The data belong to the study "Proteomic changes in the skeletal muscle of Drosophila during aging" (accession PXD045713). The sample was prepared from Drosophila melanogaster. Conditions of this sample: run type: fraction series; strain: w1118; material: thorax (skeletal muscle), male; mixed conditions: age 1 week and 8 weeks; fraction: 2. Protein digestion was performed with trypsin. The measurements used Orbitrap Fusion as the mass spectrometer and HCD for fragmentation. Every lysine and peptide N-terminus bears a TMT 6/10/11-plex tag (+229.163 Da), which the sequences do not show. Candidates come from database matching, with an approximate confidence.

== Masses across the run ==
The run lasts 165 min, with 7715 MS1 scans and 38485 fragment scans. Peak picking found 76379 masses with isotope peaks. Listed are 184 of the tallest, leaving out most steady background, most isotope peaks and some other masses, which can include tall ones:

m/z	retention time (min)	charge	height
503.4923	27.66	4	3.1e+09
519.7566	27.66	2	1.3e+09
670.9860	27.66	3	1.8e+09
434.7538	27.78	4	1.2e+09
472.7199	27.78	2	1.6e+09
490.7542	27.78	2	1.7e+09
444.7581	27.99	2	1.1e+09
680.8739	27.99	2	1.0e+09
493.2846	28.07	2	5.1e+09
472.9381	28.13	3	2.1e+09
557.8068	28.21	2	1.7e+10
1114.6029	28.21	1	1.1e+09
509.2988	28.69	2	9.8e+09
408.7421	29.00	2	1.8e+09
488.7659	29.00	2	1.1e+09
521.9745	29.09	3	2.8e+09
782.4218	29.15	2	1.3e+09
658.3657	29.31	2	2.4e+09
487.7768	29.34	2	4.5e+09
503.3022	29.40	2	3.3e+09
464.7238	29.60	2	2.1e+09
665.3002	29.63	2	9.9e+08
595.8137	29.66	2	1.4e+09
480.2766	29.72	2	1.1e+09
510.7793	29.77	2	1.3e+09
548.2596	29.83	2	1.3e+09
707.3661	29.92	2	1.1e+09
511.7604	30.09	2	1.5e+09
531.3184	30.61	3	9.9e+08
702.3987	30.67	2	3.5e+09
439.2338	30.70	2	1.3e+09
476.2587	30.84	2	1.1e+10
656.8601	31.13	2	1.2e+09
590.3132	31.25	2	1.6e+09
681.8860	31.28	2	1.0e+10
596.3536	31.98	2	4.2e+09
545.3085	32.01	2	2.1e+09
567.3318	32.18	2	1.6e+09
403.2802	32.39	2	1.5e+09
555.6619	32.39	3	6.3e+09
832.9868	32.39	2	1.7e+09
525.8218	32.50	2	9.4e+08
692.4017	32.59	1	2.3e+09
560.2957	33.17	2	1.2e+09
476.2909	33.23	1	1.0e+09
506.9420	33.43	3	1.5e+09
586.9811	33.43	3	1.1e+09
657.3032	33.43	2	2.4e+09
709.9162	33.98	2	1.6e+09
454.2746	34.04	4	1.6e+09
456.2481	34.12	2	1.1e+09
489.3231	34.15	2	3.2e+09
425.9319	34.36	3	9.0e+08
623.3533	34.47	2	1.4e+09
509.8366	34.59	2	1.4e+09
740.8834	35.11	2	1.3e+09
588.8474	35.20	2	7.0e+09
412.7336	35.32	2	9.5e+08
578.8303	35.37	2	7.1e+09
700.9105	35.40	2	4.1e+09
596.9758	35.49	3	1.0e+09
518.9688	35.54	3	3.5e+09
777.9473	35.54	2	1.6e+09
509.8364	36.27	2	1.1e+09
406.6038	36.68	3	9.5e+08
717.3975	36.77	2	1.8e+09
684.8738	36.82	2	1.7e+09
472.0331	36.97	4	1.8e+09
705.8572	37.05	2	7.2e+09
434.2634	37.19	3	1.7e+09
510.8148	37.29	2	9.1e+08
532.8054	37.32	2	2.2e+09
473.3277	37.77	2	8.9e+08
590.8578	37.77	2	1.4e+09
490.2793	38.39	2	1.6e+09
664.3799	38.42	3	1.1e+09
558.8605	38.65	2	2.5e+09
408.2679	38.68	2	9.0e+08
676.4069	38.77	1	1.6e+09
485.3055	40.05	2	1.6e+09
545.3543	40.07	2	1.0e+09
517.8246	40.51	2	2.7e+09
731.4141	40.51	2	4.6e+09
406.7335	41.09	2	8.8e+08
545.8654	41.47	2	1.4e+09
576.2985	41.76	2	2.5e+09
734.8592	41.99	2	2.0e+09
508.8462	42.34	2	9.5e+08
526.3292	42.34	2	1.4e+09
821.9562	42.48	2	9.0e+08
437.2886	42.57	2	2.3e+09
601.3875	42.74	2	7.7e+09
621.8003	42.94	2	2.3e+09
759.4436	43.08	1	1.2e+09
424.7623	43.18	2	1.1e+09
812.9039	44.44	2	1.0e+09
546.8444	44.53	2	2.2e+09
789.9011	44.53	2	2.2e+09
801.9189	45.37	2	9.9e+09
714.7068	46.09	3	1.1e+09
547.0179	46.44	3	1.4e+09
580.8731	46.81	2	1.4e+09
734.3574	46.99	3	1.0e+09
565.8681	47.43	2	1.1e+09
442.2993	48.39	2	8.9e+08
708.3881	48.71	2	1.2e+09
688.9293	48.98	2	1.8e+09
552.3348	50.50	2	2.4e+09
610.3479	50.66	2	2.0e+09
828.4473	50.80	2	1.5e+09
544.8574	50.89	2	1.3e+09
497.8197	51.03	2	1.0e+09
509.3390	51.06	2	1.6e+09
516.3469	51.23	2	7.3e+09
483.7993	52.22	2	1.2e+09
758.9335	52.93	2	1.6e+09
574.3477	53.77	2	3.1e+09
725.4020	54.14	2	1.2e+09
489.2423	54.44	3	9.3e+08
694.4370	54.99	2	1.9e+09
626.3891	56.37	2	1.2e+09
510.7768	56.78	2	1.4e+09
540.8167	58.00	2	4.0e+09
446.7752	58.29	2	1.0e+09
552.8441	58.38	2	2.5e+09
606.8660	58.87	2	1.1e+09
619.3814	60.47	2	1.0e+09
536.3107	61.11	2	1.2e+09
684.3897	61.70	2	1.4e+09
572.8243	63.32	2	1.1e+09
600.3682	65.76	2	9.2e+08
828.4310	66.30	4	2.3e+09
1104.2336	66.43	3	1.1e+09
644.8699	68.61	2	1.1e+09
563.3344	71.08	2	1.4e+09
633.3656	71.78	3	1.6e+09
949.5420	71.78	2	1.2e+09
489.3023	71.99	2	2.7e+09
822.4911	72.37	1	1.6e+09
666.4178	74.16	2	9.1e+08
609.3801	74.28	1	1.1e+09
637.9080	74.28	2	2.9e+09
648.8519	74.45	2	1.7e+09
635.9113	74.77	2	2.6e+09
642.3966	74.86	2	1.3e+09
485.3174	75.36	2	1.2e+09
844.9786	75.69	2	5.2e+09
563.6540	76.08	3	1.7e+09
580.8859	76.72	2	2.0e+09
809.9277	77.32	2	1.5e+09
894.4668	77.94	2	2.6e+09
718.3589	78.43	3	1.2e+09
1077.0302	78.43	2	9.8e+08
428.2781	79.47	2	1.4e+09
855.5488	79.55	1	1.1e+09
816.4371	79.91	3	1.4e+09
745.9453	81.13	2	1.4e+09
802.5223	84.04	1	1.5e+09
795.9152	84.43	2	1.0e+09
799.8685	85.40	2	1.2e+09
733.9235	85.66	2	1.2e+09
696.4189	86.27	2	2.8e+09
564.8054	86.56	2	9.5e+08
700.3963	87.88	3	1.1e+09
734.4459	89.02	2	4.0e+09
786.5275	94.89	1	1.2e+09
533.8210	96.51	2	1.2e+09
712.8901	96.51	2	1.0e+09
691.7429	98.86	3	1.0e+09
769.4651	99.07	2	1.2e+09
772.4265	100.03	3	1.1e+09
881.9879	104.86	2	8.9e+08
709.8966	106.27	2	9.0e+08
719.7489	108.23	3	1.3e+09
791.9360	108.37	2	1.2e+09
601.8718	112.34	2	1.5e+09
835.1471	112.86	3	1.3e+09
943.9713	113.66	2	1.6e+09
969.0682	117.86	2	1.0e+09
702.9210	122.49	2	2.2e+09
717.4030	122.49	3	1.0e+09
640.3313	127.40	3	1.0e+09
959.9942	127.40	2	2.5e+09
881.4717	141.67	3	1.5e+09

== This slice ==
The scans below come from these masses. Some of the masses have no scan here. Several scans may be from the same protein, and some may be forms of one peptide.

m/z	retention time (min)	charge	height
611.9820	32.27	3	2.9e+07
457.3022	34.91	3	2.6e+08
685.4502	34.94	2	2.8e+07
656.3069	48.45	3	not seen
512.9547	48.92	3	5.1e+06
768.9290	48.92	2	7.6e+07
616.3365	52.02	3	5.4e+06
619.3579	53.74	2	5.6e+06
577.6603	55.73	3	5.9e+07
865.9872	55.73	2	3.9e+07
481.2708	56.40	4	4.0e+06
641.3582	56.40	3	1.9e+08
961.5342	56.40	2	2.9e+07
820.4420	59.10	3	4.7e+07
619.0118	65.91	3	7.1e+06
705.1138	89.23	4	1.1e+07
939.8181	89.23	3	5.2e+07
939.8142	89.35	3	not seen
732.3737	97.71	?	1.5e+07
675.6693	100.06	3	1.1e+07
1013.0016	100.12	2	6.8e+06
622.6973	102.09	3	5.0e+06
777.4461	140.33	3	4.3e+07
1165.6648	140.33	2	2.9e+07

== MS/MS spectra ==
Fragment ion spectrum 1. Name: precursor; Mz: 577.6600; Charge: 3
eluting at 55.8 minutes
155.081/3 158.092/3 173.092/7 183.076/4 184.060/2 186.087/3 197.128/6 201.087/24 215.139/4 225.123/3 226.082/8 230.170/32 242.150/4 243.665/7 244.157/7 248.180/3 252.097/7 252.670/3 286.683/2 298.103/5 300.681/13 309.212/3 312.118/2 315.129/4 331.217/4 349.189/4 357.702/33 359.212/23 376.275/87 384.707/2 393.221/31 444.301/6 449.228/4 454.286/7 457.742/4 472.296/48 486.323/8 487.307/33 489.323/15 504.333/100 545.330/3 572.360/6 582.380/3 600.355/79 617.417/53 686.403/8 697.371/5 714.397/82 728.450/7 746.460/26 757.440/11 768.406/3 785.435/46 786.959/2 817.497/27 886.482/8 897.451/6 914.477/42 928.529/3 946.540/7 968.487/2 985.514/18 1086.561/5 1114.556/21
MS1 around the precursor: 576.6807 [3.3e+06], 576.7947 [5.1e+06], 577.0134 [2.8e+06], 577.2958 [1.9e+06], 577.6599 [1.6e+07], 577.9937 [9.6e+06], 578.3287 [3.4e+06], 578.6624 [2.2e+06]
Peak annotations:
158.092,int NA-CO
173.092,int AE-CO
183.076,int AE-H2O
186.087,int NA
201.087,int AE
230.170,whole tag
242.150,int LQ
244.157,y2-NH3++
252.670,y2++
309.212,y3++
315.129,int NAE
331.217,a1+
359.212,b1+
376.275,y1+
444.301,a2+
454.286,b2-H2O+
472.296,b2+
486.323,y2-H2O+
487.307,y2-NH3+
504.333,y2+
572.360,a3+
600.355,b3+
617.417,y3+
686.403,a4+
697.371,b4-NH3+
714.397,b4+
728.450,y4-H2O+
746.460,y4+
757.440,a5+
768.406,b5-NH3+
785.435,b5+
817.497,y5+
886.482,a6+
897.451,b6-NH3+
914.477,b6+
928.529,y6-H2O+
946.540,y6+
968.487,b7-NH3+
985.514,b7+
1086.561,a8+
1114.556,b8+
Call: ELQNAEAELQK
Confidence: 99%

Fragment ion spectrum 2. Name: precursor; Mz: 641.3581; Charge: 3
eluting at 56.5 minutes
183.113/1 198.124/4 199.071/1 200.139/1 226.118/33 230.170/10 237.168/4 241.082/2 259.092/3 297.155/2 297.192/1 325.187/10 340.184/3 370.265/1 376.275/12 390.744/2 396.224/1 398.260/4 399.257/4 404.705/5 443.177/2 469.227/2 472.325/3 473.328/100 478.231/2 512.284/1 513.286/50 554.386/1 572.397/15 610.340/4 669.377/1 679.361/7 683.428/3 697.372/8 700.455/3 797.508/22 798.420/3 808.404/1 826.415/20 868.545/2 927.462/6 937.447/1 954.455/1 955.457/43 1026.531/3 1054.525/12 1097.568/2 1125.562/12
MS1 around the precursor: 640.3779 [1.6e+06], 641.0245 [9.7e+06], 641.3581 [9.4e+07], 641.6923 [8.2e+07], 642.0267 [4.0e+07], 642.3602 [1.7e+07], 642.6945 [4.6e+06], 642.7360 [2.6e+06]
Peak annotations:
198.124,int PQ-CO
226.118,int PQ
230.170,whole tag
237.168,y2++
241.082,int EE-H2O
259.092,int EE
297.155,int APQ
325.187,int PQV
370.265,a2+
376.275,y1+
390.744,y5-NH3++
396.224,int VAPQ
398.260,b2+
399.257,y5++
443.177,int PSEE
473.328,y2+
513.286,b3+
554.386,y3-H2O+
572.397,y3+
610.340,b4+
669.377,a5+
679.361,b5-H2O+
683.428,y4-NH3+
697.372,b5+
700.455,y4+
797.508,y5+
798.420,y13++
808.404,b6-H2O+
826.415,b6+
868.545,y6+
927.462,a7+
937.447,b7-H2O+
955.457,b7+
1026.531,a8+
1054.525,b8+
1097.568,a9+
1125.562,b9+
Call: PADPSEEVAPQVPK
Confidence: 99%

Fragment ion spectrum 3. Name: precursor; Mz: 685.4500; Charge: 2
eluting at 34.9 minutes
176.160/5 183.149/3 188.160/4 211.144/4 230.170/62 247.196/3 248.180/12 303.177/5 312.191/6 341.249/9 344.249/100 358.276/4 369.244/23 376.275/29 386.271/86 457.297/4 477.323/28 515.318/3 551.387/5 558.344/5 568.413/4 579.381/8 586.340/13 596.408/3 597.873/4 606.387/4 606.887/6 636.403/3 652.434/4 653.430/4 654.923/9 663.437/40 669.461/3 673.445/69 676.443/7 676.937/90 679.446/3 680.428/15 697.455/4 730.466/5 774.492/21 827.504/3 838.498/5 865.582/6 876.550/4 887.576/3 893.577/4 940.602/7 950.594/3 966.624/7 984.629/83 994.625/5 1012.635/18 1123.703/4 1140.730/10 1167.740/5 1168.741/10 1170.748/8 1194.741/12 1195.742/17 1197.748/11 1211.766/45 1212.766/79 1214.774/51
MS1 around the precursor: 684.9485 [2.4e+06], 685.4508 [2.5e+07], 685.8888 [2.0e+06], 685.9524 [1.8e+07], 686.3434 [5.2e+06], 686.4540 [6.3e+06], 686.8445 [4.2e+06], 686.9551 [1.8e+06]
Peak annotations:
183.149,int PI-CO
211.144,int PI
230.170,whole tag
312.191,int PIT
358.276,a1+
376.275,y1+
386.271,b1+
477.323,y2+
568.413,a3+
579.381,b3-NH3+
596.408,b3+
669.461,a4+
673.445,y4+
676.443,parent-H2O++
676.937,parent-NH3++
679.446,b4-H2O+
680.428,b4-NH3+
697.455,b4+
774.492,y5+
865.582,a6+
876.550,b6-NH3+
887.576,y6+
893.577,b6+
966.624,y7-H2O+
984.629,y7+
994.625,b7+
Call: RPITPVTK
Confidence: 99%

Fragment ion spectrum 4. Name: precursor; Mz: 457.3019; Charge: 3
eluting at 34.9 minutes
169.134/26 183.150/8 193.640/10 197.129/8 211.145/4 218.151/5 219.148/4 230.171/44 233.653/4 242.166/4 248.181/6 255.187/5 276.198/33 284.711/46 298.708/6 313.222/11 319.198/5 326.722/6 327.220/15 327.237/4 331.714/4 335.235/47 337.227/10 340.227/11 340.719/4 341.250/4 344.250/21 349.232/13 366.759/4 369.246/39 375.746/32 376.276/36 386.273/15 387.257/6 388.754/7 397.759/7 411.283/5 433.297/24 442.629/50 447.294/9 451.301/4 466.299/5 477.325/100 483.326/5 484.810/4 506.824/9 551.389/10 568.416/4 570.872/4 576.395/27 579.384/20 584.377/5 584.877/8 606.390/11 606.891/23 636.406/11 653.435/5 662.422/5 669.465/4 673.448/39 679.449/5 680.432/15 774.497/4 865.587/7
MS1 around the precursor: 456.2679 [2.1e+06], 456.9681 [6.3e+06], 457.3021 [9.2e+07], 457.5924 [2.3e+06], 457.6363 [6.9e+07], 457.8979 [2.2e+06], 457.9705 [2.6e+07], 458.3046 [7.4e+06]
The same neutral mass as scan 3, at another charge and at about the same time. The peaks in common include scan 3's b1+, y1+, y2+, y4+ and y5+.
Peak annotations:
193.640,b1++
230.171,whole tag
233.653,b2-NH3++
242.166,b2++
298.708,b3++
337.227,y4++
340.227,b4-H2O++
340.719,b4-NH3++
349.232,b4++
376.276,y1+
386.273,b1+
388.754,b5-H2O++
397.759,b5++
447.294,b6++
451.301,parent-H2O+++
466.299,b2-NH3+
477.325,y2+
483.326,b2+
568.416,a3+
576.395,y3+
579.384,b3-NH3+
673.448,y4+
679.449,b4-H2O+
680.432,b4-NH3+
774.497,y5+
Call: RPITPVTK
Confidence: 99%

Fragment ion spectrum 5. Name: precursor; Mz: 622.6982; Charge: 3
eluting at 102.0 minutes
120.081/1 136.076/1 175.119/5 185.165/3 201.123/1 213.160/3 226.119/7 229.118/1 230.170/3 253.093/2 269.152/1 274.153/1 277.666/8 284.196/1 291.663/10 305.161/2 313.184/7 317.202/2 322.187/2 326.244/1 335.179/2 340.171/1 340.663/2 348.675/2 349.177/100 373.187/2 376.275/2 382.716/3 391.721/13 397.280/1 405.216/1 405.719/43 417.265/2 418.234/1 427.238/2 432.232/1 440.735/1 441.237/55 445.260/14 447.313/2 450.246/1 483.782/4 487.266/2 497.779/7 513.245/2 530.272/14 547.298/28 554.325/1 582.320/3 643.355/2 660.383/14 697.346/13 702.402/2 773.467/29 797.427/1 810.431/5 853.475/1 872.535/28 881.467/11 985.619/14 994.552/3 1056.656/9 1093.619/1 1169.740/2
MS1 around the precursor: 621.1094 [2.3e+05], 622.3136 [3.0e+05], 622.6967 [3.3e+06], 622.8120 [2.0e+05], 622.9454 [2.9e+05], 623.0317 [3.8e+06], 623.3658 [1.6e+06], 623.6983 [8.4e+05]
Peak annotations:
120.081,imm F
175.119,y1+
185.165,int IV-CO
201.123,int DL-CO
213.160,int IV
226.119,int PQ
229.118,int DL
230.170,whole tag
253.093,int HD
274.153,y4++
284.196,int AIV
291.663,b3++
305.161,y2-NH3+
317.202,b1+
322.187,y2+
326.244,int IVI
340.171,b4-H2O++
340.663,b4-NH3++
349.177,b4++
373.187,int PQF
397.280,int LAIV
405.719,b5++
417.265,a2+
432.232,b6-H2O++
441.237,b6++
445.260,b2+
450.246,y3+
497.779,b7++
530.272,y4-NH3+
547.298,y4+
554.325,a3+
582.320,b3+
643.355,y5-NH3+
660.383,y5+
697.346,b4+
773.467,y6+
810.431,b5+
853.475,a6+
872.535,y7+
881.467,b6+
985.619,y8+
994.552,b7+
1056.656,y9+
1093.619,b8+
1169.740,y10+
Call: SQHDLAIVIIPQFR
Confidence: 99%

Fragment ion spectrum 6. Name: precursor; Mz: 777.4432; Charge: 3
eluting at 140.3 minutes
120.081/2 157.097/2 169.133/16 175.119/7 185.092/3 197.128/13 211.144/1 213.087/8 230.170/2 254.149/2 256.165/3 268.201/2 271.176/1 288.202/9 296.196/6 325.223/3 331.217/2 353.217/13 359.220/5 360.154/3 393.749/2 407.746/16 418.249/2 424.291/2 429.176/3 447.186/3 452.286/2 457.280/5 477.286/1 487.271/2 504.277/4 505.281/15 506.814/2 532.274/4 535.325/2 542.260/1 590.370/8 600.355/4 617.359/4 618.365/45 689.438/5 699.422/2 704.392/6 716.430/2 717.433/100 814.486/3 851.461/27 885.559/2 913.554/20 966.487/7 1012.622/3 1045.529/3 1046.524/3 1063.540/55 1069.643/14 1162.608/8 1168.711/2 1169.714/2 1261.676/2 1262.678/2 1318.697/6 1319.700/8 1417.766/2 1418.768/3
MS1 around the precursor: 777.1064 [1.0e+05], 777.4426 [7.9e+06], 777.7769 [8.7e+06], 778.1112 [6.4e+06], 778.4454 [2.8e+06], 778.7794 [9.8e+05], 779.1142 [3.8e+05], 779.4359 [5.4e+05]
Peak annotations:
120.081,imm F
157.097,int VG
169.133,int VP-CO
175.119,y1+
185.092,int PD-CO
197.128,int VP
213.087,int PD
230.170,whole tag
256.165,int VVG
271.176,y2-NH3+
288.202,y2+
296.196,int VPV
331.217,b1+
353.217,int PVVG
360.154,int PDF
418.249,b2+
447.186,int PDFS
452.286,int PVVGV
477.286,a3+
487.271,b3-H2O+
504.277,y4+
505.281,b3+
532.274,y9++
590.370,a4+
600.355,b4-H2O+
617.359,y5+
618.365,b4+
689.438,a5+
699.422,b5-H2O+
704.392,y6+
717.433,b5+
814.486,b6+
851.461,y7+
885.559,a7+
913.554,b7+
966.487,y8+
1012.622,b8+
1045.529,y9-H2O+
1046.524,y9-H2O+ M+1
1063.540,y9+
1069.643,b9+
1162.608,y10+
1168.711,b10+
1169.714,b10+ M+1
1261.676,y11+
1262.678,y11+ M+1
1318.697,y12+
1319.700,y12+ M+1
1417.766,y13+
1418.768,y13+ M+1
Call: TSSIVPVVGVVPDFSLSELR
Confidence: 99%

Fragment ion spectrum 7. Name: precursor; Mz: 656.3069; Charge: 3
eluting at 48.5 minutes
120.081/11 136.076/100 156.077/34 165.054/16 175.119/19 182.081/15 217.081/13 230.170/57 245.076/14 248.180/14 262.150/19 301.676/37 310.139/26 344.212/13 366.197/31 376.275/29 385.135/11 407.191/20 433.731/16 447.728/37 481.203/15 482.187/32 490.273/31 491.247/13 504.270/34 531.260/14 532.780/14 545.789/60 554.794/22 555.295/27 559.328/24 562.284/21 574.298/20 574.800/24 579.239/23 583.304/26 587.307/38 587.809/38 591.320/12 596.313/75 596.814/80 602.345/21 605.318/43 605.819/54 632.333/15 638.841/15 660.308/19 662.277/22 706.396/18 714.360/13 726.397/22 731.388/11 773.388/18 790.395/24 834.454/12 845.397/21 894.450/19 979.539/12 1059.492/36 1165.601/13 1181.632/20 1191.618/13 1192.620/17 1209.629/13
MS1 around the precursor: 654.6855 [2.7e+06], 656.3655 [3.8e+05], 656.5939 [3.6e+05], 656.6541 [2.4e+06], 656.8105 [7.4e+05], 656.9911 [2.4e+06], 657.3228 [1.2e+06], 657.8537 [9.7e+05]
Peak annotations:
175.119,y1+
230.170,whole tag
344.212,b1+
491.247,b2+
531.260,y4+
562.284,b3+
660.308,y5+
726.397,b5-CH4SO+
773.388,y6+
790.395,b5+
Call: NM(+15.99)ALDMGSELENQNR
Confidence: 90%

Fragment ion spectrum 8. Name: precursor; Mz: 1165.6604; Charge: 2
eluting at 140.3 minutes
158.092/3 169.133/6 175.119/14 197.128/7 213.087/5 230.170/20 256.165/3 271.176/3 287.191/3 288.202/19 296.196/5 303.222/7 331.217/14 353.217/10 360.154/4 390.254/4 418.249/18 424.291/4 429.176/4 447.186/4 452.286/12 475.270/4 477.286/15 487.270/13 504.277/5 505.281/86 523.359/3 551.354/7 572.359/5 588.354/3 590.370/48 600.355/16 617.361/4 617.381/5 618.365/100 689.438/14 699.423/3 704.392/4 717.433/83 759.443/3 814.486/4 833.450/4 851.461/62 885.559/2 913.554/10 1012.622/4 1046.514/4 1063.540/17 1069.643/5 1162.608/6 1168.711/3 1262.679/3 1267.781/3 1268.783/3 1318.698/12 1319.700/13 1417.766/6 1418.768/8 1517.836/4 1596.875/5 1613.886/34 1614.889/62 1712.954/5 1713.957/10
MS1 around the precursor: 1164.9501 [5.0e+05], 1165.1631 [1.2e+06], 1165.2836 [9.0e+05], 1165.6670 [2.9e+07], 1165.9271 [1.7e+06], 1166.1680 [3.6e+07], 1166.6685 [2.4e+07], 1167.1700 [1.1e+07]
The same neutral mass as scan 6, at another charge and at about the same time. Shared peaks include that scan's y4+, y5+, y6+, y7+, y9+, y10+, y12+ and y13+.
Peak annotations:
158.092,y1-NH3+
169.133,int VP-CO
175.119,y1+
197.128,int VP
213.087,int PD
230.170,whole tag
256.165,int VVG
271.176,y2-NH3+
288.202,y2+
296.196,int VPV
303.222,a1+
331.217,b1+
353.217,int PVVG
360.154,int PDF
390.254,a2+
418.249,b2+
447.186,int PDFS
452.286,int PVVGV
477.286,a3+
487.270,b3-H2O+
504.277,y4+
505.281,b3+
551.354,int PVVGVV
590.370,a4+
600.355,b4-H2O+
617.361,y5+
618.365,b4+
689.438,a5+
699.423,b5-H2O+
704.392,y6+
717.433,b5+
814.486,b6+
833.450,y7-H2O+
851.461,y7+
885.559,a7+
913.554,b7+
1012.622,b8+
1046.514,y9-NH3+
1063.540,y9+
1069.643,b9+
1162.608,y10+
1168.711,b10+
1267.781,b11+
1268.783,b11+ M+1
1318.698,y12+
1319.700,y12+ M+1
1417.766,y13+
1418.768,y13+ M+1
1613.886,y15+
1614.889,y15+ M+1
1712.954,y16+
1713.957,b15+
Call: TSSIVPVVGVVPDFSLSELR
Confidence: 99%

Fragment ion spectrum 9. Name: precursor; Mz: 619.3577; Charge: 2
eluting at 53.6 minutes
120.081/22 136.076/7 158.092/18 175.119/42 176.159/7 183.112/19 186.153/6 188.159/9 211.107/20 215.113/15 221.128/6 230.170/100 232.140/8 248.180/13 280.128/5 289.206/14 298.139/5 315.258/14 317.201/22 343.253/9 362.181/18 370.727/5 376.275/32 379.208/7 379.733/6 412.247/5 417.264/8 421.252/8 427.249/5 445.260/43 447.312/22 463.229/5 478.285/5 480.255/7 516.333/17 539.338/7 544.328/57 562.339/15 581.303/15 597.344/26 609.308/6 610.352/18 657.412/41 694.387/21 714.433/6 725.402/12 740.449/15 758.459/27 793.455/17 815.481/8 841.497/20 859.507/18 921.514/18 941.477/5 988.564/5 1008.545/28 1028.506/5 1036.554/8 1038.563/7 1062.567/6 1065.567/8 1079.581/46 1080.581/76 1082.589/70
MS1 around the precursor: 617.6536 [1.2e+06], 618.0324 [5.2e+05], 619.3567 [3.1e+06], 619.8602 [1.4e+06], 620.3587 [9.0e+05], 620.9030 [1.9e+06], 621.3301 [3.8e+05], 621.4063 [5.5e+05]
Peak annotations:
120.081,imm F
158.092,y1-NH3+
175.119,y1+
215.113,y2-NH3+
230.170,whole tag
232.140,y2+
289.206,a1+
317.201,b1+
362.181,y3-NH3+
379.208,y3+
417.264,a2+
427.249,b2-H2O+
445.260,b2+
463.229,y4-NH3+
480.255,y4+
516.333,a3+
544.328,b3+
581.303,y5+
610.352,parent-H2O++
657.412,b4+
694.387,y6+
740.449,b5-H2O+
758.459,b5+
793.455,y7+
841.497,b6-H2O+
859.507,b6+
921.514,y8+
988.564,b7-H2O+
Call: SQVLTTFGR
Confidence: 99%

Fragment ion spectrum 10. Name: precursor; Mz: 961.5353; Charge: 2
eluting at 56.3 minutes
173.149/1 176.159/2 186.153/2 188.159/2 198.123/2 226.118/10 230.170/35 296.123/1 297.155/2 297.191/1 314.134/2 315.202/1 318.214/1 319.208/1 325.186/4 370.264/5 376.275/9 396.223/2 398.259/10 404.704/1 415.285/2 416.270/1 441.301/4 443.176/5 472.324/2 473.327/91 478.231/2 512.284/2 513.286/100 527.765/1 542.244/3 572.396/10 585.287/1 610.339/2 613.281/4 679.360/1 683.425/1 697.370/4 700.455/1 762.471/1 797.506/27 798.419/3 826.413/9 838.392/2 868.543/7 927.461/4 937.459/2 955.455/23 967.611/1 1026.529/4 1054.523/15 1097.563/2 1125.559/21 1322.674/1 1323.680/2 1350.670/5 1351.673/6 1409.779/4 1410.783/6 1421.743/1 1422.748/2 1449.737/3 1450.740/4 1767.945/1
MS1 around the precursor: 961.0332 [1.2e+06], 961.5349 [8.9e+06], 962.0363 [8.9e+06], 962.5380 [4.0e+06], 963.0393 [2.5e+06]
The same neutral mass as scan 2, in a different charge state and at about the same time. The peaks in common include scan 2's b9+, y1+, y2+, y3+, y4+, y5+, y6+ and y13++.
Peak annotations:
198.123,int PQ-CO
226.118,int PQ
230.170,whole tag
296.123,int PSE-H2O
297.155,int APQ
314.134,int PSE
325.186,int PQV
370.264,a2+
376.275,y1+
396.223,int VAPQ
398.259,b2+
443.176,int PSEE
473.327,y2+
513.286,b3+
542.244,int PSEEV
572.396,y3+
610.339,b4+
613.281,int PSEEVA
679.360,b5-H2O+
683.425,y4-NH3+
697.370,b5+
700.455,y4+
797.506,y5+
798.419,y13++
826.413,b6+
868.543,y6+
927.461,a7+
955.455,b7+
967.611,y7+
1026.529,a8+
1054.523,b8+
1097.563,a9+
1125.559,b9+
1322.674,a11+
1323.680,a11+ M+1
1350.670,b11+
1351.673,b11+ M+1
1409.779,y11+
1410.783,y11+ M+1
1421.743,a12+
1422.748,a12+ M+1
1449.737,b12+
1450.740,b12+ M+1
Call: PADPSEEVAPQVPK
Confidence: 99%

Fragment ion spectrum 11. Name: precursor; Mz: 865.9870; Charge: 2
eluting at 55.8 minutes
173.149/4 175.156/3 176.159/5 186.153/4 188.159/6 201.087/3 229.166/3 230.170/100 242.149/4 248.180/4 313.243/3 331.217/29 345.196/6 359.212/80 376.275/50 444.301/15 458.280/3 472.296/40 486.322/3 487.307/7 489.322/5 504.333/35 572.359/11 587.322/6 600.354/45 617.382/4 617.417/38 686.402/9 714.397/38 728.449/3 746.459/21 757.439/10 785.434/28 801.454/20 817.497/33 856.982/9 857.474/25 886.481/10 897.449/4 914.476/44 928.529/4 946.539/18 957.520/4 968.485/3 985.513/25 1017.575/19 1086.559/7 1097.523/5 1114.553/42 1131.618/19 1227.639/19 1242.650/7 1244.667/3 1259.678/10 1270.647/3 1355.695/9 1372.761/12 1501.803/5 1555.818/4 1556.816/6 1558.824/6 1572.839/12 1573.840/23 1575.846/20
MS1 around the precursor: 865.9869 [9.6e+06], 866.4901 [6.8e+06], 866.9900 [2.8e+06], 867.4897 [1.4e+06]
The same neutral mass as scan 1, at another charge and at about the same time. The peaks in common include that scan's b7+, b8+, y1+, y2+, y3+, y4+, y5+ and y6+.
Peak annotations:
201.087,int AE
230.170,whole tag
242.149,int LQ
331.217,a1+
359.212,b1+
376.275,y1+
444.301,a2+
472.296,b2+
486.322,y2-H2O+
487.307,y2-NH3+
504.333,y2+
572.359,a3+
600.354,b3+
617.417,y3+
686.402,a4+
714.397,b4+
728.449,y4-H2O+
746.459,y4+
757.439,a5+
785.434,b5+
817.497,y5+
856.982,parent-H2O++
857.474,parent-NH3++
886.481,a6+
897.449,b6-NH3+
914.476,b6+
928.529,y6-H2O+
946.539,y6+
957.520,a7+
968.485,b7-NH3+
985.513,b7+
1017.575,y7+
1086.559,a8+
1097.523,b8-NH3+
1114.553,b8+
1131.618,y8+
1227.639,b9+
1242.650,y9-NH3+
1259.678,y9+
1355.695,b10+
1372.761,y10+
Call: ELQNAEAELQK
Confidence: 99%

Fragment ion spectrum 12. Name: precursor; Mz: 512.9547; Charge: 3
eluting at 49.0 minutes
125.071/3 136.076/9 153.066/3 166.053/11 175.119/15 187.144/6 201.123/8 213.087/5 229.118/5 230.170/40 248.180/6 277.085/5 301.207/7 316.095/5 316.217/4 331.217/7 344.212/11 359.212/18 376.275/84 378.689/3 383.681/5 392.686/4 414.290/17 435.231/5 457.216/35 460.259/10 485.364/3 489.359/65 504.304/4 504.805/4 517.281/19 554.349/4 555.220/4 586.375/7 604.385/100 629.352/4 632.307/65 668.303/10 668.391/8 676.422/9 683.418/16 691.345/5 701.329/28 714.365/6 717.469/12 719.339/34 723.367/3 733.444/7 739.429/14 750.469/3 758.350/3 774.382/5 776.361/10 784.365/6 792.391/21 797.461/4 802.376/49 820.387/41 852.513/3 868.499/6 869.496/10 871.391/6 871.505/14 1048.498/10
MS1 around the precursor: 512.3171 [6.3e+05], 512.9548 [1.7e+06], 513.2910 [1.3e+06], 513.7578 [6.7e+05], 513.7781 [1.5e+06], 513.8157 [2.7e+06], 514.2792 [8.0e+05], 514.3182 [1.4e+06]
Peak annotations:
201.123,int ID-CO
229.118,int ID
230.170,whole tag
331.217,a1+
359.212,b1+
376.275,y1+
460.259,b2+
489.359,y2+
517.281,b3+
586.375,y3-H2O+
604.385,y3+
632.307,b4+
691.345,a5+
701.329,b5-H2O+
717.469,y4+
719.339,b5+
792.391,a6+
802.376,b6-H2O+
820.387,b6+
1048.498,b8+
Call: ETGDSTIDLK
Confidence: 99%

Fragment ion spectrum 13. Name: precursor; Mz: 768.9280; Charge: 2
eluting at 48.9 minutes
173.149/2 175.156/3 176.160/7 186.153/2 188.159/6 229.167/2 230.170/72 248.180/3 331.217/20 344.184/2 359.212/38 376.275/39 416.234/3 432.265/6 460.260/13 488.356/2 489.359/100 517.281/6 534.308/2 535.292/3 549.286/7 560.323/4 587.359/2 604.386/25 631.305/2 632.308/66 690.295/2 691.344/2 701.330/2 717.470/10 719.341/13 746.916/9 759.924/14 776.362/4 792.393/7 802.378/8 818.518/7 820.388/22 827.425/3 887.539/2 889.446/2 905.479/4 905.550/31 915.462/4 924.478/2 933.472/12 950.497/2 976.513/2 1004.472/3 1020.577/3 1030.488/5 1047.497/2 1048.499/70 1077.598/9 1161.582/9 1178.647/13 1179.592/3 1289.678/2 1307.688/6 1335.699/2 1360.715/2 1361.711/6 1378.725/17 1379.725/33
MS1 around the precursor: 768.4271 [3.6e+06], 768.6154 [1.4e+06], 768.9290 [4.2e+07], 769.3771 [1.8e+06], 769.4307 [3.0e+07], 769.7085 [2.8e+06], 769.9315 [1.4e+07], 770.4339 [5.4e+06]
Same neutral mass as scan 12, at another charge and at about the same time. Recurring here: scan 12's b4+, b5+, b6+, b8+, y1+, y2+, y3+ and y4+.
Peak annotations:
230.170,whole tag
331.217,a1+
359.212,b1+
376.275,y1+
432.265,a2+
460.260,b2+
489.359,y2+
517.281,b3+
587.359,y3-NH3+
604.386,y3+
632.308,b4+
691.344,a5+
701.330,b5-H2O+
717.470,y4+
719.341,b5+
759.924,parent-H2O++
792.393,a6+
802.378,b6-H2O+
818.518,y5+
820.388,b6+
887.539,y6-H2O+
905.479,a7+
905.550,y6+
915.462,b7-H2O+
933.472,b7+
1020.577,y7+
1030.488,b8-H2O+
1048.499,b8+
1077.598,y8+
1161.582,b9+
1178.647,y9+
Call: ETGDSTIDLK
Confidence: 99%

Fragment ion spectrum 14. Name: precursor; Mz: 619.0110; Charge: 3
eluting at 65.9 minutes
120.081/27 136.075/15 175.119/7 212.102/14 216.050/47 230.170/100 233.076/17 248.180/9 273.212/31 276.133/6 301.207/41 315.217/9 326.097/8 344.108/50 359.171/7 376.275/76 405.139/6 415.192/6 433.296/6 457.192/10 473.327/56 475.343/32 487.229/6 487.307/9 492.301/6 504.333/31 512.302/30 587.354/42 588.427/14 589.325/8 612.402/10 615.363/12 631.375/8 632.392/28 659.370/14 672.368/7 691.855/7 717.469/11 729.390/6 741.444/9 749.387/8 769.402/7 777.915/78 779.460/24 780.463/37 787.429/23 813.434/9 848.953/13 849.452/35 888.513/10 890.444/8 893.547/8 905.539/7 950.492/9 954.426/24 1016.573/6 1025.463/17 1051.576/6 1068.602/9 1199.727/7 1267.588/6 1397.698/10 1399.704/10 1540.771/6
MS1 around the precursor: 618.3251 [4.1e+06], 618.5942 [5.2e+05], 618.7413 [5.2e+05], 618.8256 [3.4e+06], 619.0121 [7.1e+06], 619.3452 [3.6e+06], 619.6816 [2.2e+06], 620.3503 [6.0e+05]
Peak annotations:
120.081,imm F
136.075,imm Y
212.102,int PN
230.170,whole tag
273.212,a1+
276.133,int FQ
301.207,b1+
315.217,y3++
359.171,int PNF
376.275,y1+
473.327,y2+
487.229,int PNFQ
512.302,b3+
612.402,y3-NH3+
631.375,a4+
659.370,b4+
672.368,y8++
691.855,b9++
729.390,y9++
741.444,y4-NH3+
769.402,y10-NH3++
777.915,y10++
787.429,b5+
888.513,y5-NH3+
905.539,y5+
950.492,b6+
1051.576,y6-NH3+
1068.602,y6+
Call: APNFQYFERPK
Confidence: 99%

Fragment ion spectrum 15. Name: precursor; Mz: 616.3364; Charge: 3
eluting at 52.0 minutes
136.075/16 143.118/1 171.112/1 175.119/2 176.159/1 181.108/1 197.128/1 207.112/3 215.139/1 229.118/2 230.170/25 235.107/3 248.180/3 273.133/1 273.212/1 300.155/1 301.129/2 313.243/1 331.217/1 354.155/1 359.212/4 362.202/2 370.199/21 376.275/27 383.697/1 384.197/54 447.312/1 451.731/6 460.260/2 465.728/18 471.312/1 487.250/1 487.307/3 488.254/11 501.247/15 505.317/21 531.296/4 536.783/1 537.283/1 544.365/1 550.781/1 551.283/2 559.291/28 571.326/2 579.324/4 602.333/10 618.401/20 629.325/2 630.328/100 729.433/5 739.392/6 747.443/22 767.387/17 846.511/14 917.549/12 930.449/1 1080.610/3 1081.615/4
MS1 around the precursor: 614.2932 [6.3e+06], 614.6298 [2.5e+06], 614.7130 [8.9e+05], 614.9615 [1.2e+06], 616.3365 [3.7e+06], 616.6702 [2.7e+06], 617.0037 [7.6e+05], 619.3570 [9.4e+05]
Peak annotations:
136.075,imm Y
143.118,int AV-CO
171.112,int AV
207.112,int YA-CO
229.118,int VE
230.170,whole tag
235.107,int YA
273.133,int HY-CO
300.155,int AVE
301.129,int HY
331.217,a1+
359.212,b1+
376.275,y1+
384.197,b5++
460.260,a2+
465.728,b6++
487.307,y2-H2O+
488.254,b2+
501.247,b7++
505.317,y2+
531.296,a3+
550.781,b8++
559.291,b3+
602.333,a4+
618.401,y3+
630.328,b4+
729.433,y4-H2O+
739.392,a5+
747.443,y4+
767.387,b5+
846.511,y5+
917.549,y6+
930.449,b6+
1080.610,y7+
1081.615,y7+ M+1
Call: EEAAHYAVELEK
Confidence: 99%

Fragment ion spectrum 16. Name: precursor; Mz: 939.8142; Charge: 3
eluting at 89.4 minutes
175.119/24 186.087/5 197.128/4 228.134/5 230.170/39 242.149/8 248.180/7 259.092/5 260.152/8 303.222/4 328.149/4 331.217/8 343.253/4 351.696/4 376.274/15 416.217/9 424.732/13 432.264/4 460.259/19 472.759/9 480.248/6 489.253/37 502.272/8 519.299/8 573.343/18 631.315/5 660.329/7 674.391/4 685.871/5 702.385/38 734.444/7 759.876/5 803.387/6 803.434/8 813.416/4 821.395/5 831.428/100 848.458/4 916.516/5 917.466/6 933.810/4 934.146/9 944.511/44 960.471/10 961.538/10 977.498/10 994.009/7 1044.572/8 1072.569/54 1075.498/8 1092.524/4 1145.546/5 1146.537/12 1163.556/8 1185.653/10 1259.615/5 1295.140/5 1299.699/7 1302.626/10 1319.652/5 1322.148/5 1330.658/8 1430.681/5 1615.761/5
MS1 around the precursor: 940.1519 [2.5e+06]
Peak annotations:
175.119,y1+
186.087,int NA
228.134,int IN
230.170,whole tag
242.149,int LQ
259.092,int EE
260.152,y4++
303.222,a1+
331.217,b1+
416.217,y7-NH3++
424.732,y7++
432.264,y3+
460.259,b2+
480.248,y8-H2O++
489.253,y8++
502.272,y4-NH3+
519.299,y4+
573.343,b3+
631.315,y5-NH3+
660.329,y12++
674.391,a4+
702.385,b4+
759.876,y14++
803.434,a5+
813.416,b5-H2O+
831.428,b5+
848.458,y7+
916.516,a6+
933.810,parent-H2O+++
934.146,parent-NH3+++
944.511,b6+
960.471,y8-NH3+
977.498,y8+
994.009,y18++
1044.572,a7+
1072.569,b7+
1075.498,y9-NH3+
1092.524,y9+
1145.546,y10-H2O+
1146.537,y10-NH3+
1163.556,y10+
1185.653,b8+
1299.699,b9+
1302.626,y12-NH3+
1319.652,y12+
1430.681,y13-NH3+
1615.761,y15-NH3+
Call: TELEELQINAQGVADESLESTRR
Confidence: 99%

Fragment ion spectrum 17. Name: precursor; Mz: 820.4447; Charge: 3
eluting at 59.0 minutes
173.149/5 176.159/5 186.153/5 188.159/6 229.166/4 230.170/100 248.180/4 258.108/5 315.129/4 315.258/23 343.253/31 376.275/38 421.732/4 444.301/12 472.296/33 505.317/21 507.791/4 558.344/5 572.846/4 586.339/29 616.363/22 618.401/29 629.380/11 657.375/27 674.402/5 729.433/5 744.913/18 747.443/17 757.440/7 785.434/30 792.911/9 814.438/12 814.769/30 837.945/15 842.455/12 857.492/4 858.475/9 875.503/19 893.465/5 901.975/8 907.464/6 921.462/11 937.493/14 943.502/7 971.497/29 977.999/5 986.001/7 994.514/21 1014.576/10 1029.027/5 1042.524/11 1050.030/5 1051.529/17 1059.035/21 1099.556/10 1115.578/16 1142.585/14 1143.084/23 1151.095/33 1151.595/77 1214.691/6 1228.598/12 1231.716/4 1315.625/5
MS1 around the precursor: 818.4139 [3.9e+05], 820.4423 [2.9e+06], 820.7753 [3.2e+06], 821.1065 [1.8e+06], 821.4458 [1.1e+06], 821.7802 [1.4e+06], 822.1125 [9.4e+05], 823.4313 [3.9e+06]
Peak annotations:
230.170,whole tag
258.108,int EQ
315.129,int ENA
315.258,a1+
343.253,b1+
376.275,y1+
444.301,a2+
472.296,b2+
505.317,y2+
507.791,y6-NH3++
558.344,a3+
572.846,y7++
586.339,b3+
616.363,y8++
618.401,y3+
629.380,a4+
657.375,b4+
729.433,y4-H2O+
744.913,y10++
747.443,y4+
757.440,a5+
785.434,b5+
792.911,b12++
814.438,parent-H2O+++
814.769,parent-NH3+++
837.945,y12++
842.455,b6+
857.492,y5-H2O+
858.475,y5-NH3+
875.503,y5+
893.465,y13-NH3++
901.975,y13++
921.462,b14++
937.493,y14++
943.502,a7+
971.497,b7+
977.999,b15++
986.001,y15-NH3++
994.514,y15++
1014.576,y6-NH3+
1042.524,b16++
1050.030,y16-H2O++
1059.035,y16++
1099.556,b8+
1214.691,y8-NH3+
1228.598,b9+
1231.716,y8+
1315.625,b10+
Call: LENAQGEQESLRQELEK
Confidence: 99%

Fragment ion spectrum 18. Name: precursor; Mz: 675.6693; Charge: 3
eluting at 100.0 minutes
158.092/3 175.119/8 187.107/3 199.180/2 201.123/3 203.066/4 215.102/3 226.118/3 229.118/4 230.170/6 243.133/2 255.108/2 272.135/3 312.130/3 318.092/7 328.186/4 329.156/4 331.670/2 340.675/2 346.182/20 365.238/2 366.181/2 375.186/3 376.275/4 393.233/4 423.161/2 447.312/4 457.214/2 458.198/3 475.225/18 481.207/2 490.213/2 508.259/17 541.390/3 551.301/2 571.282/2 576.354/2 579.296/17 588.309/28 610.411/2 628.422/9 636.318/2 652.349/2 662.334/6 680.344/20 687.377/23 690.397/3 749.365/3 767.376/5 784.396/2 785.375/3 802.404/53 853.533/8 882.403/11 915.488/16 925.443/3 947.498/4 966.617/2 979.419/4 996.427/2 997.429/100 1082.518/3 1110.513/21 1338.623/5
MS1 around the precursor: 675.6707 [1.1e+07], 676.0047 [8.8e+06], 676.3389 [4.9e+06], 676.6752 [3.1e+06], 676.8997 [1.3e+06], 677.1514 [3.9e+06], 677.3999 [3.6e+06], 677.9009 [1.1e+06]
Peak annotations:
158.092,y1-NH3+
175.119,y1+
187.107,int DV-CO
201.123,int DL-CO
203.066,int SD
215.102,int DV
229.118,int DL
230.170,whole tag
243.133,int IE
272.135,y2-NH3+
318.092,int SDD
328.186,int IDV
329.156,y3-NH3+
346.182,y3+
365.238,a1+
393.233,b1+
457.214,y4-H2O+
458.198,y4-NH3+
475.225,y4+
508.259,b2+
551.301,a3+
571.282,y5-NH3+
579.296,b3+
588.309,y5+
652.349,a4+
662.334,b4-H2O+
680.344,b4+
687.377,y6+
749.365,b5-H2O+
767.376,b5+
784.396,y7-H2O+
785.375,y7-NH3+
802.404,y7+
882.403,b6+
915.488,y8+
979.419,b7-H2O+
997.429,b7+
1082.518,a8+
1110.513,b8+
1338.623,b10+
Call: YDATSDDLIDVIEGNR
Confidence: 99%

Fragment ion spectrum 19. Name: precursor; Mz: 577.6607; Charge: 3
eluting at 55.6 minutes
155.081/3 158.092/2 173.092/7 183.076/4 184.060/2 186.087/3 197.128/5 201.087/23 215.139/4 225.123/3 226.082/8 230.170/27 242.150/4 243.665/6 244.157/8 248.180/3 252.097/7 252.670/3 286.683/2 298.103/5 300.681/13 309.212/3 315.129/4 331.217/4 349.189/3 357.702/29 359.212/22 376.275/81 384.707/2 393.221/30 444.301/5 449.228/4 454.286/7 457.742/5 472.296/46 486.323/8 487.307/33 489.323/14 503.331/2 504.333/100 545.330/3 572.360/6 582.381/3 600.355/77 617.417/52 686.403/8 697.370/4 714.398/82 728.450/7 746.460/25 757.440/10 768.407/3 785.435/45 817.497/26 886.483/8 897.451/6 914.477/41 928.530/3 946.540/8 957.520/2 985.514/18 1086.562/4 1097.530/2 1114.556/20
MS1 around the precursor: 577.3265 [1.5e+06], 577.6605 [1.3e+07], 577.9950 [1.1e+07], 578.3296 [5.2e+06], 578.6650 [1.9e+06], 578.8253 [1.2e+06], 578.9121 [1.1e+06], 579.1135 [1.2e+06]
Same neutral mass as scan 11, in a different charge state and at about the same time. Shared peaks include that scan's b7+, b8+, y1+, y2+, y3+, y4+, y5+ and y6+.
Peak annotations:
158.092,int NA-CO
173.092,int AE-CO
183.076,int AE-H2O
186.087,int NA
201.087,int AE
230.170,whole tag
242.150,int LQ
244.157,y2-NH3++
252.670,y2++
309.212,y3++
315.129,int NAE
331.217,a1+
359.212,b1+
376.275,y1+
444.301,a2+
454.286,b2-H2O+
472.296,b2+
486.323,y2-H2O+
487.307,y2-NH3+
504.333,y2+
572.360,a3+
600.355,b3+
617.417,y3+
686.403,a4+
697.370,b4-NH3+
714.398,b4+
728.450,y4-H2O+
746.460,y4+
757.440,a5+
768.407,b5-NH3+
785.435,b5+
817.497,y5+
886.483,a6+
897.451,b6-NH3+
914.477,b6+
928.530,y6-H2O+
946.540,y6+
957.520,a7+
985.514,b7+
1086.562,a8+
1097.530,b8-NH3+
1114.556,b8+
Call: ELQNAEAELQK
Confidence: 99%

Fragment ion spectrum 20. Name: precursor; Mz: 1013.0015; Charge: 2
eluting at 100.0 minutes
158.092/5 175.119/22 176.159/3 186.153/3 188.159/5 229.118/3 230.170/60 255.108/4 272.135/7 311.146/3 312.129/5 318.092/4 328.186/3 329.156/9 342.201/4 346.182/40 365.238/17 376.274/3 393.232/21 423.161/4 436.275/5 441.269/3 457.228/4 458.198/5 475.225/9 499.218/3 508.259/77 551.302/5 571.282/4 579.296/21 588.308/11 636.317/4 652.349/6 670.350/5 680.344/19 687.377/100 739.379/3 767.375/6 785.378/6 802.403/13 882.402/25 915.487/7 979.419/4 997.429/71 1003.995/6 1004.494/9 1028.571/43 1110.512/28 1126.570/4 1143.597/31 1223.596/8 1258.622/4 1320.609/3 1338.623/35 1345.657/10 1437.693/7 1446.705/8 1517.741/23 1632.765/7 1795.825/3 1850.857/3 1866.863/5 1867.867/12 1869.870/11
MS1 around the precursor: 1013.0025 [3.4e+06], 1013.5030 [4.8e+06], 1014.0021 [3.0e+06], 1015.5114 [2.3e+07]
The same neutral mass as scan 18, at another charge and at about the same time. The peaks in common include scan 18's b10+, y1+, y3+, y4+, y5+, y6+, y7+ and y8+.
Peak annotations:
158.092,y1-NH3+
175.119,y1+
229.118,int DL
230.170,whole tag
272.135,y2-NH3+
318.092,int SDD
328.186,int IDV
329.156,y3-NH3+
342.201,int DLI
346.182,y3+
365.238,a1+
393.232,b1+
441.269,int LIDV
457.228,int DDLI
458.198,y4-NH3+
475.225,y4+
508.259,b2+
551.302,a3+
571.282,y5-NH3+
579.296,b3+
588.308,y5+
652.349,a4+
670.350,y6-NH3+
680.344,b4+
687.377,y6+
739.379,a5+
767.375,b5+
785.378,y7-NH3+
802.403,y7+
882.402,b6+
915.487,y8+
979.419,b7-H2O+
997.429,b7+
1003.995,parent-H2O++
1004.494,parent-NH3++
1028.571,y9+
1110.512,b8+
1126.570,y10-NH3+
1143.597,y10+
1223.596,b9+
1258.622,y11+
1320.609,b10-H2O+
1338.623,b10+
1345.657,y12+
1437.693,b11+
1446.705,y13+
1517.741,y14+
1632.765,y15+
Call: YDATSDDLIDVIEGNR
Confidence: 99%

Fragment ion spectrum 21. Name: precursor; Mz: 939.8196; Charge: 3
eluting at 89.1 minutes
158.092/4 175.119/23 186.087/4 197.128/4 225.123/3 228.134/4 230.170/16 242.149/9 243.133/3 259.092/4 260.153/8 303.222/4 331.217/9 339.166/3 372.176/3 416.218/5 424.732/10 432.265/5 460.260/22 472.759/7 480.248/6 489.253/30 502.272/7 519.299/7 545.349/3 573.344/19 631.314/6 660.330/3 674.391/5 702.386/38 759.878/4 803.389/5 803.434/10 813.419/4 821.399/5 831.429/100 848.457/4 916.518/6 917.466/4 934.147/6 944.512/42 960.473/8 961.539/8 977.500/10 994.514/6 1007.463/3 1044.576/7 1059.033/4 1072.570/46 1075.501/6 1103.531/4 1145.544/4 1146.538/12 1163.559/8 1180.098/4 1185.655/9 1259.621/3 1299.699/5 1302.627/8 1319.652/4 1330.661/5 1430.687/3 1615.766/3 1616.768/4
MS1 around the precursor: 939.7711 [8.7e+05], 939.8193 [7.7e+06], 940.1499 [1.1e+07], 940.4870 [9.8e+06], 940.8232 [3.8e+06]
Same precursor as scan 16 and at about the same time. Recurring here: scan 16's y7+, y7++, y8+, y8++, y10+, y12+, y12++ and y14++.
Peak annotations:
158.092,y1-NH3+
175.119,y1+
186.087,int NA
225.123,int EL-H2O
228.134,int IN
230.170,whole tag
242.149,int LQ
243.133,int EL
259.092,int EE
260.153,y4++
303.222,a1+
331.217,b1+
372.176,int ELE
416.218,y7-NH3++
424.732,y7++
432.265,y3+
460.260,b2+
480.248,y8-H2O++
489.253,y8++
502.272,y4-NH3+
519.299,y4+
545.349,a3+
573.344,b3+
631.314,y5-NH3+
660.330,y12++
674.391,a4+
702.386,b4+
759.878,y14++
803.434,a5+
813.419,b5-H2O+
831.429,b5+
848.457,y7+
916.518,a6+
934.147,parent-NH3+++
944.512,b6+
960.473,y8-NH3+
977.500,y8+
1044.576,a7+
1072.570,b7+
1075.501,y9-NH3+
1145.544,y10-H2O+
1146.538,y10-NH3+
1163.559,y10+
1185.655,b8+
1299.699,b9+
1302.627,y12-NH3+
1319.652,y12+
1430.687,y13-NH3+
1615.766,y15-NH3+
1616.768,y15-NH3+ M+1
Call: TELEELQINAQGVADESLESTRR
Confidence: 99%

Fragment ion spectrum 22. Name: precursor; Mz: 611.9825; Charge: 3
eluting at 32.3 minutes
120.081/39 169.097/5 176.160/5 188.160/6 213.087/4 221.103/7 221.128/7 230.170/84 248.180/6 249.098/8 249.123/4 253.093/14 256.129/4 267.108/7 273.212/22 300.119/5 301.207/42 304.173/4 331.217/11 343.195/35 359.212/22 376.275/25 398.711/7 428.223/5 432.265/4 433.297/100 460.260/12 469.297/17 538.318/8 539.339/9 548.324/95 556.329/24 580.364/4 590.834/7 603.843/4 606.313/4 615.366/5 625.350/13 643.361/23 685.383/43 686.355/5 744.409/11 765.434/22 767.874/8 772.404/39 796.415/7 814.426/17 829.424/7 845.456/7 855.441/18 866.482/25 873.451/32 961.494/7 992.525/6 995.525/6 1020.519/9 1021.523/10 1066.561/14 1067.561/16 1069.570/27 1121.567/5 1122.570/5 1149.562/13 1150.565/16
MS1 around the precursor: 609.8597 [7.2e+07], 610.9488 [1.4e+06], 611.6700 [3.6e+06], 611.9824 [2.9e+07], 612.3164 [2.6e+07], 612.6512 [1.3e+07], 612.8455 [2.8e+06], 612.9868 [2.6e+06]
Peak annotations:
120.081,imm F
169.097,int PA
221.128,int TF-CO
230.170,whole tag
249.098,int EH-H2O
249.123,int TF
253.093,int HD
256.129,int PAS
267.108,int EH
273.212,a1+
301.207,b1+
343.195,y4++
376.275,y1+
398.711,y5-H2O++
433.297,y2+
469.297,b3+
538.318,b4-H2O+
548.324,y3+
556.329,b4+
606.313,parent-NH3+++
615.366,a5+
625.350,b5-H2O+
643.361,b5+
685.383,y4+
744.409,a6+
772.404,b6+
796.415,y5-H2O+
814.426,y5+
845.456,a7+
855.441,b7-H2O+
873.451,b7+
961.494,y6+
992.525,a8+
1020.519,b8+
1021.523,b8+ M+1
1121.567,a9+
1122.570,a9+ M+1
1149.562,b9+
1150.565,b9+ M+1
Call: APASSETFEHDGK
Confidence: 99%

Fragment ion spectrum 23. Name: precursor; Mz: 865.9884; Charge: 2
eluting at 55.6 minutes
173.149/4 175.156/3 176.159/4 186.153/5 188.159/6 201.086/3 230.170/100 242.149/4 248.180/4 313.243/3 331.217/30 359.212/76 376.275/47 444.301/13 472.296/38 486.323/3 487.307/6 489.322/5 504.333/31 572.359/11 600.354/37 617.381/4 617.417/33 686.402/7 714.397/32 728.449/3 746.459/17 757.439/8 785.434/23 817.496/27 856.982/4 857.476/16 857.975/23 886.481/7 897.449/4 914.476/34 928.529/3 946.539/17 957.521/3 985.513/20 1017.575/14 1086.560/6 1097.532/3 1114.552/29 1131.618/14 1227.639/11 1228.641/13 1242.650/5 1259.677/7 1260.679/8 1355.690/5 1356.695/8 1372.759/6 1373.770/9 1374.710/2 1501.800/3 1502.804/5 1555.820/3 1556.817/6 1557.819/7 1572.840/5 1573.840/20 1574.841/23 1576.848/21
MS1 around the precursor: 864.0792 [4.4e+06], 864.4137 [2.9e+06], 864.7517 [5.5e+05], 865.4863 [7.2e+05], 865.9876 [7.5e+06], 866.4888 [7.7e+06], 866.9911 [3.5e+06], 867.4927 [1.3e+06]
Same neutral mass as scan 19, in a different charge state and at about the same time. Shared peaks include that scan's b7+, b8+, y1+, y2+, y3+, y4+, y5+ and y6+.
Peak annotations:
201.086,int AE
230.170,whole tag
242.149,int LQ
331.217,a1+
359.212,b1+
376.275,y1+
444.301,a2+
472.296,b2+
486.323,y2-H2O+
487.307,y2-NH3+
504.333,y2+
572.359,a3+
600.354,b3+
617.417,y3+
686.402,a4+
714.397,b4+
728.449,y4-H2O+
746.459,y4+
757.439,a5+
785.434,b5+
817.496,y5+
856.982,parent-H2O++
857.476,parent-NH3++
857.975,parent-NH3++ M+1
886.481,a6+
897.449,b6-NH3+
914.476,b6+
928.529,y6-H2O+
946.539,y6+
957.521,a7+
985.513,b7+
1017.575,y7+
1086.560,a8+
1097.532,b8-NH3+
1114.552,b8+
1131.618,y8+
1227.639,b9+
1228.641,b9+ M+1
1242.650,y9-NH3+
1259.677,y9+
1260.679,y9+ M+1
1355.690,b10+
1372.759,y10+
1373.770,y10+ M+1
Call: ELQNAEAELQK
Confidence: 99%

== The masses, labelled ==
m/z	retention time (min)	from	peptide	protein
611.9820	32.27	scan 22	APASSETFEHDGK	AGO2
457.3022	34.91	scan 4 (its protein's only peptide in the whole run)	RPITPVTK	Alpha-galactosidase (Q7K127) (rests on one peptide)
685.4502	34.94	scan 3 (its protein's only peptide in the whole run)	RPITPVTK	Alpha-galactosidase (Q7K127) (rests on one peptide)
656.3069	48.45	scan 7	NM(+15.99)ALDMGSELENQNR	Snap25
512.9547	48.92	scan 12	ETGDSTIDLK	AGO2
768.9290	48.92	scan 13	ETGDSTIDLK	AGO2
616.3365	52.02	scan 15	EEAAHYAVELEK	brp
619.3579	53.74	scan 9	SQVLTTFGR	brp
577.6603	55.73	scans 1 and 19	ELQNAEAELQK	brp
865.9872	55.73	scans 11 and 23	ELQNAEAELQK	brp
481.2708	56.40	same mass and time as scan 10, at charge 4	PADPSEEVAPQVPK	Snap25
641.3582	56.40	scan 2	PADPSEEVAPQVPK	Snap25
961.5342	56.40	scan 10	PADPSEEVAPQVPK	Snap25
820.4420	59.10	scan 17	LENAQGEQESLRQELEK	brp
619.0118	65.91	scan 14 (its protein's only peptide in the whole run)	APNFQYFERPK	IP17765p (A2VEJ8) (rests on one peptide)
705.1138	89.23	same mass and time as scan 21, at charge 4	TELEELQINAQGVADESLESTRR	Snap25
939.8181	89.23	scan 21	TELEELQINAQGVADESLESTRR	Snap25
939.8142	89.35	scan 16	TELEELQINAQGVADESLESTRR	Snap25
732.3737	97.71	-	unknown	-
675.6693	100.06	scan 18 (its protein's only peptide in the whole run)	YDATSDDLIDVIEGNR	128up (rests on one peptide)
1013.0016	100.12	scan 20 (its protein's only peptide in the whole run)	YDATSDDLIDVIEGNR	128up (rests on one peptide)
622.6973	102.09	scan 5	SQHDLAIVIIPQFR	AGO2
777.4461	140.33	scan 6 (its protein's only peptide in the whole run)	TSSIVPVVGVVPDFSLSELR	LP09908p (Q9VY79) (rests on one peptide)
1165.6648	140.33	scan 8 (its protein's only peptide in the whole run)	TSSIVPVVGVVPDFSLSELR	LP09908p (Q9VY79) (rests on one peptide)

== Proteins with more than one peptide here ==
- Scans 1, 9, 11, 15, 17, 19 and 23: 4 peptides of Bruchpilot, isoform R (brp, A0ACD4DAB9). These scans cover residues 604-612, 684-700, 1060-1071 and 1363-1373 of its 1782 residues.
- Scans 2, 7, 10, 16 and 21: 3 peptides of Synaptosomal-associated protein 25 (Snap25, P36975). These scans cover residues 2-38 and 170-184 of its 212 residues.
- Scans 5, 12, 13 and 22: 3 peptides of Protein argonaute-2 (AGO2, Q9VUQ5). These scans cover residues 506-515, 662-674 and 881-894 of its 1214 residues.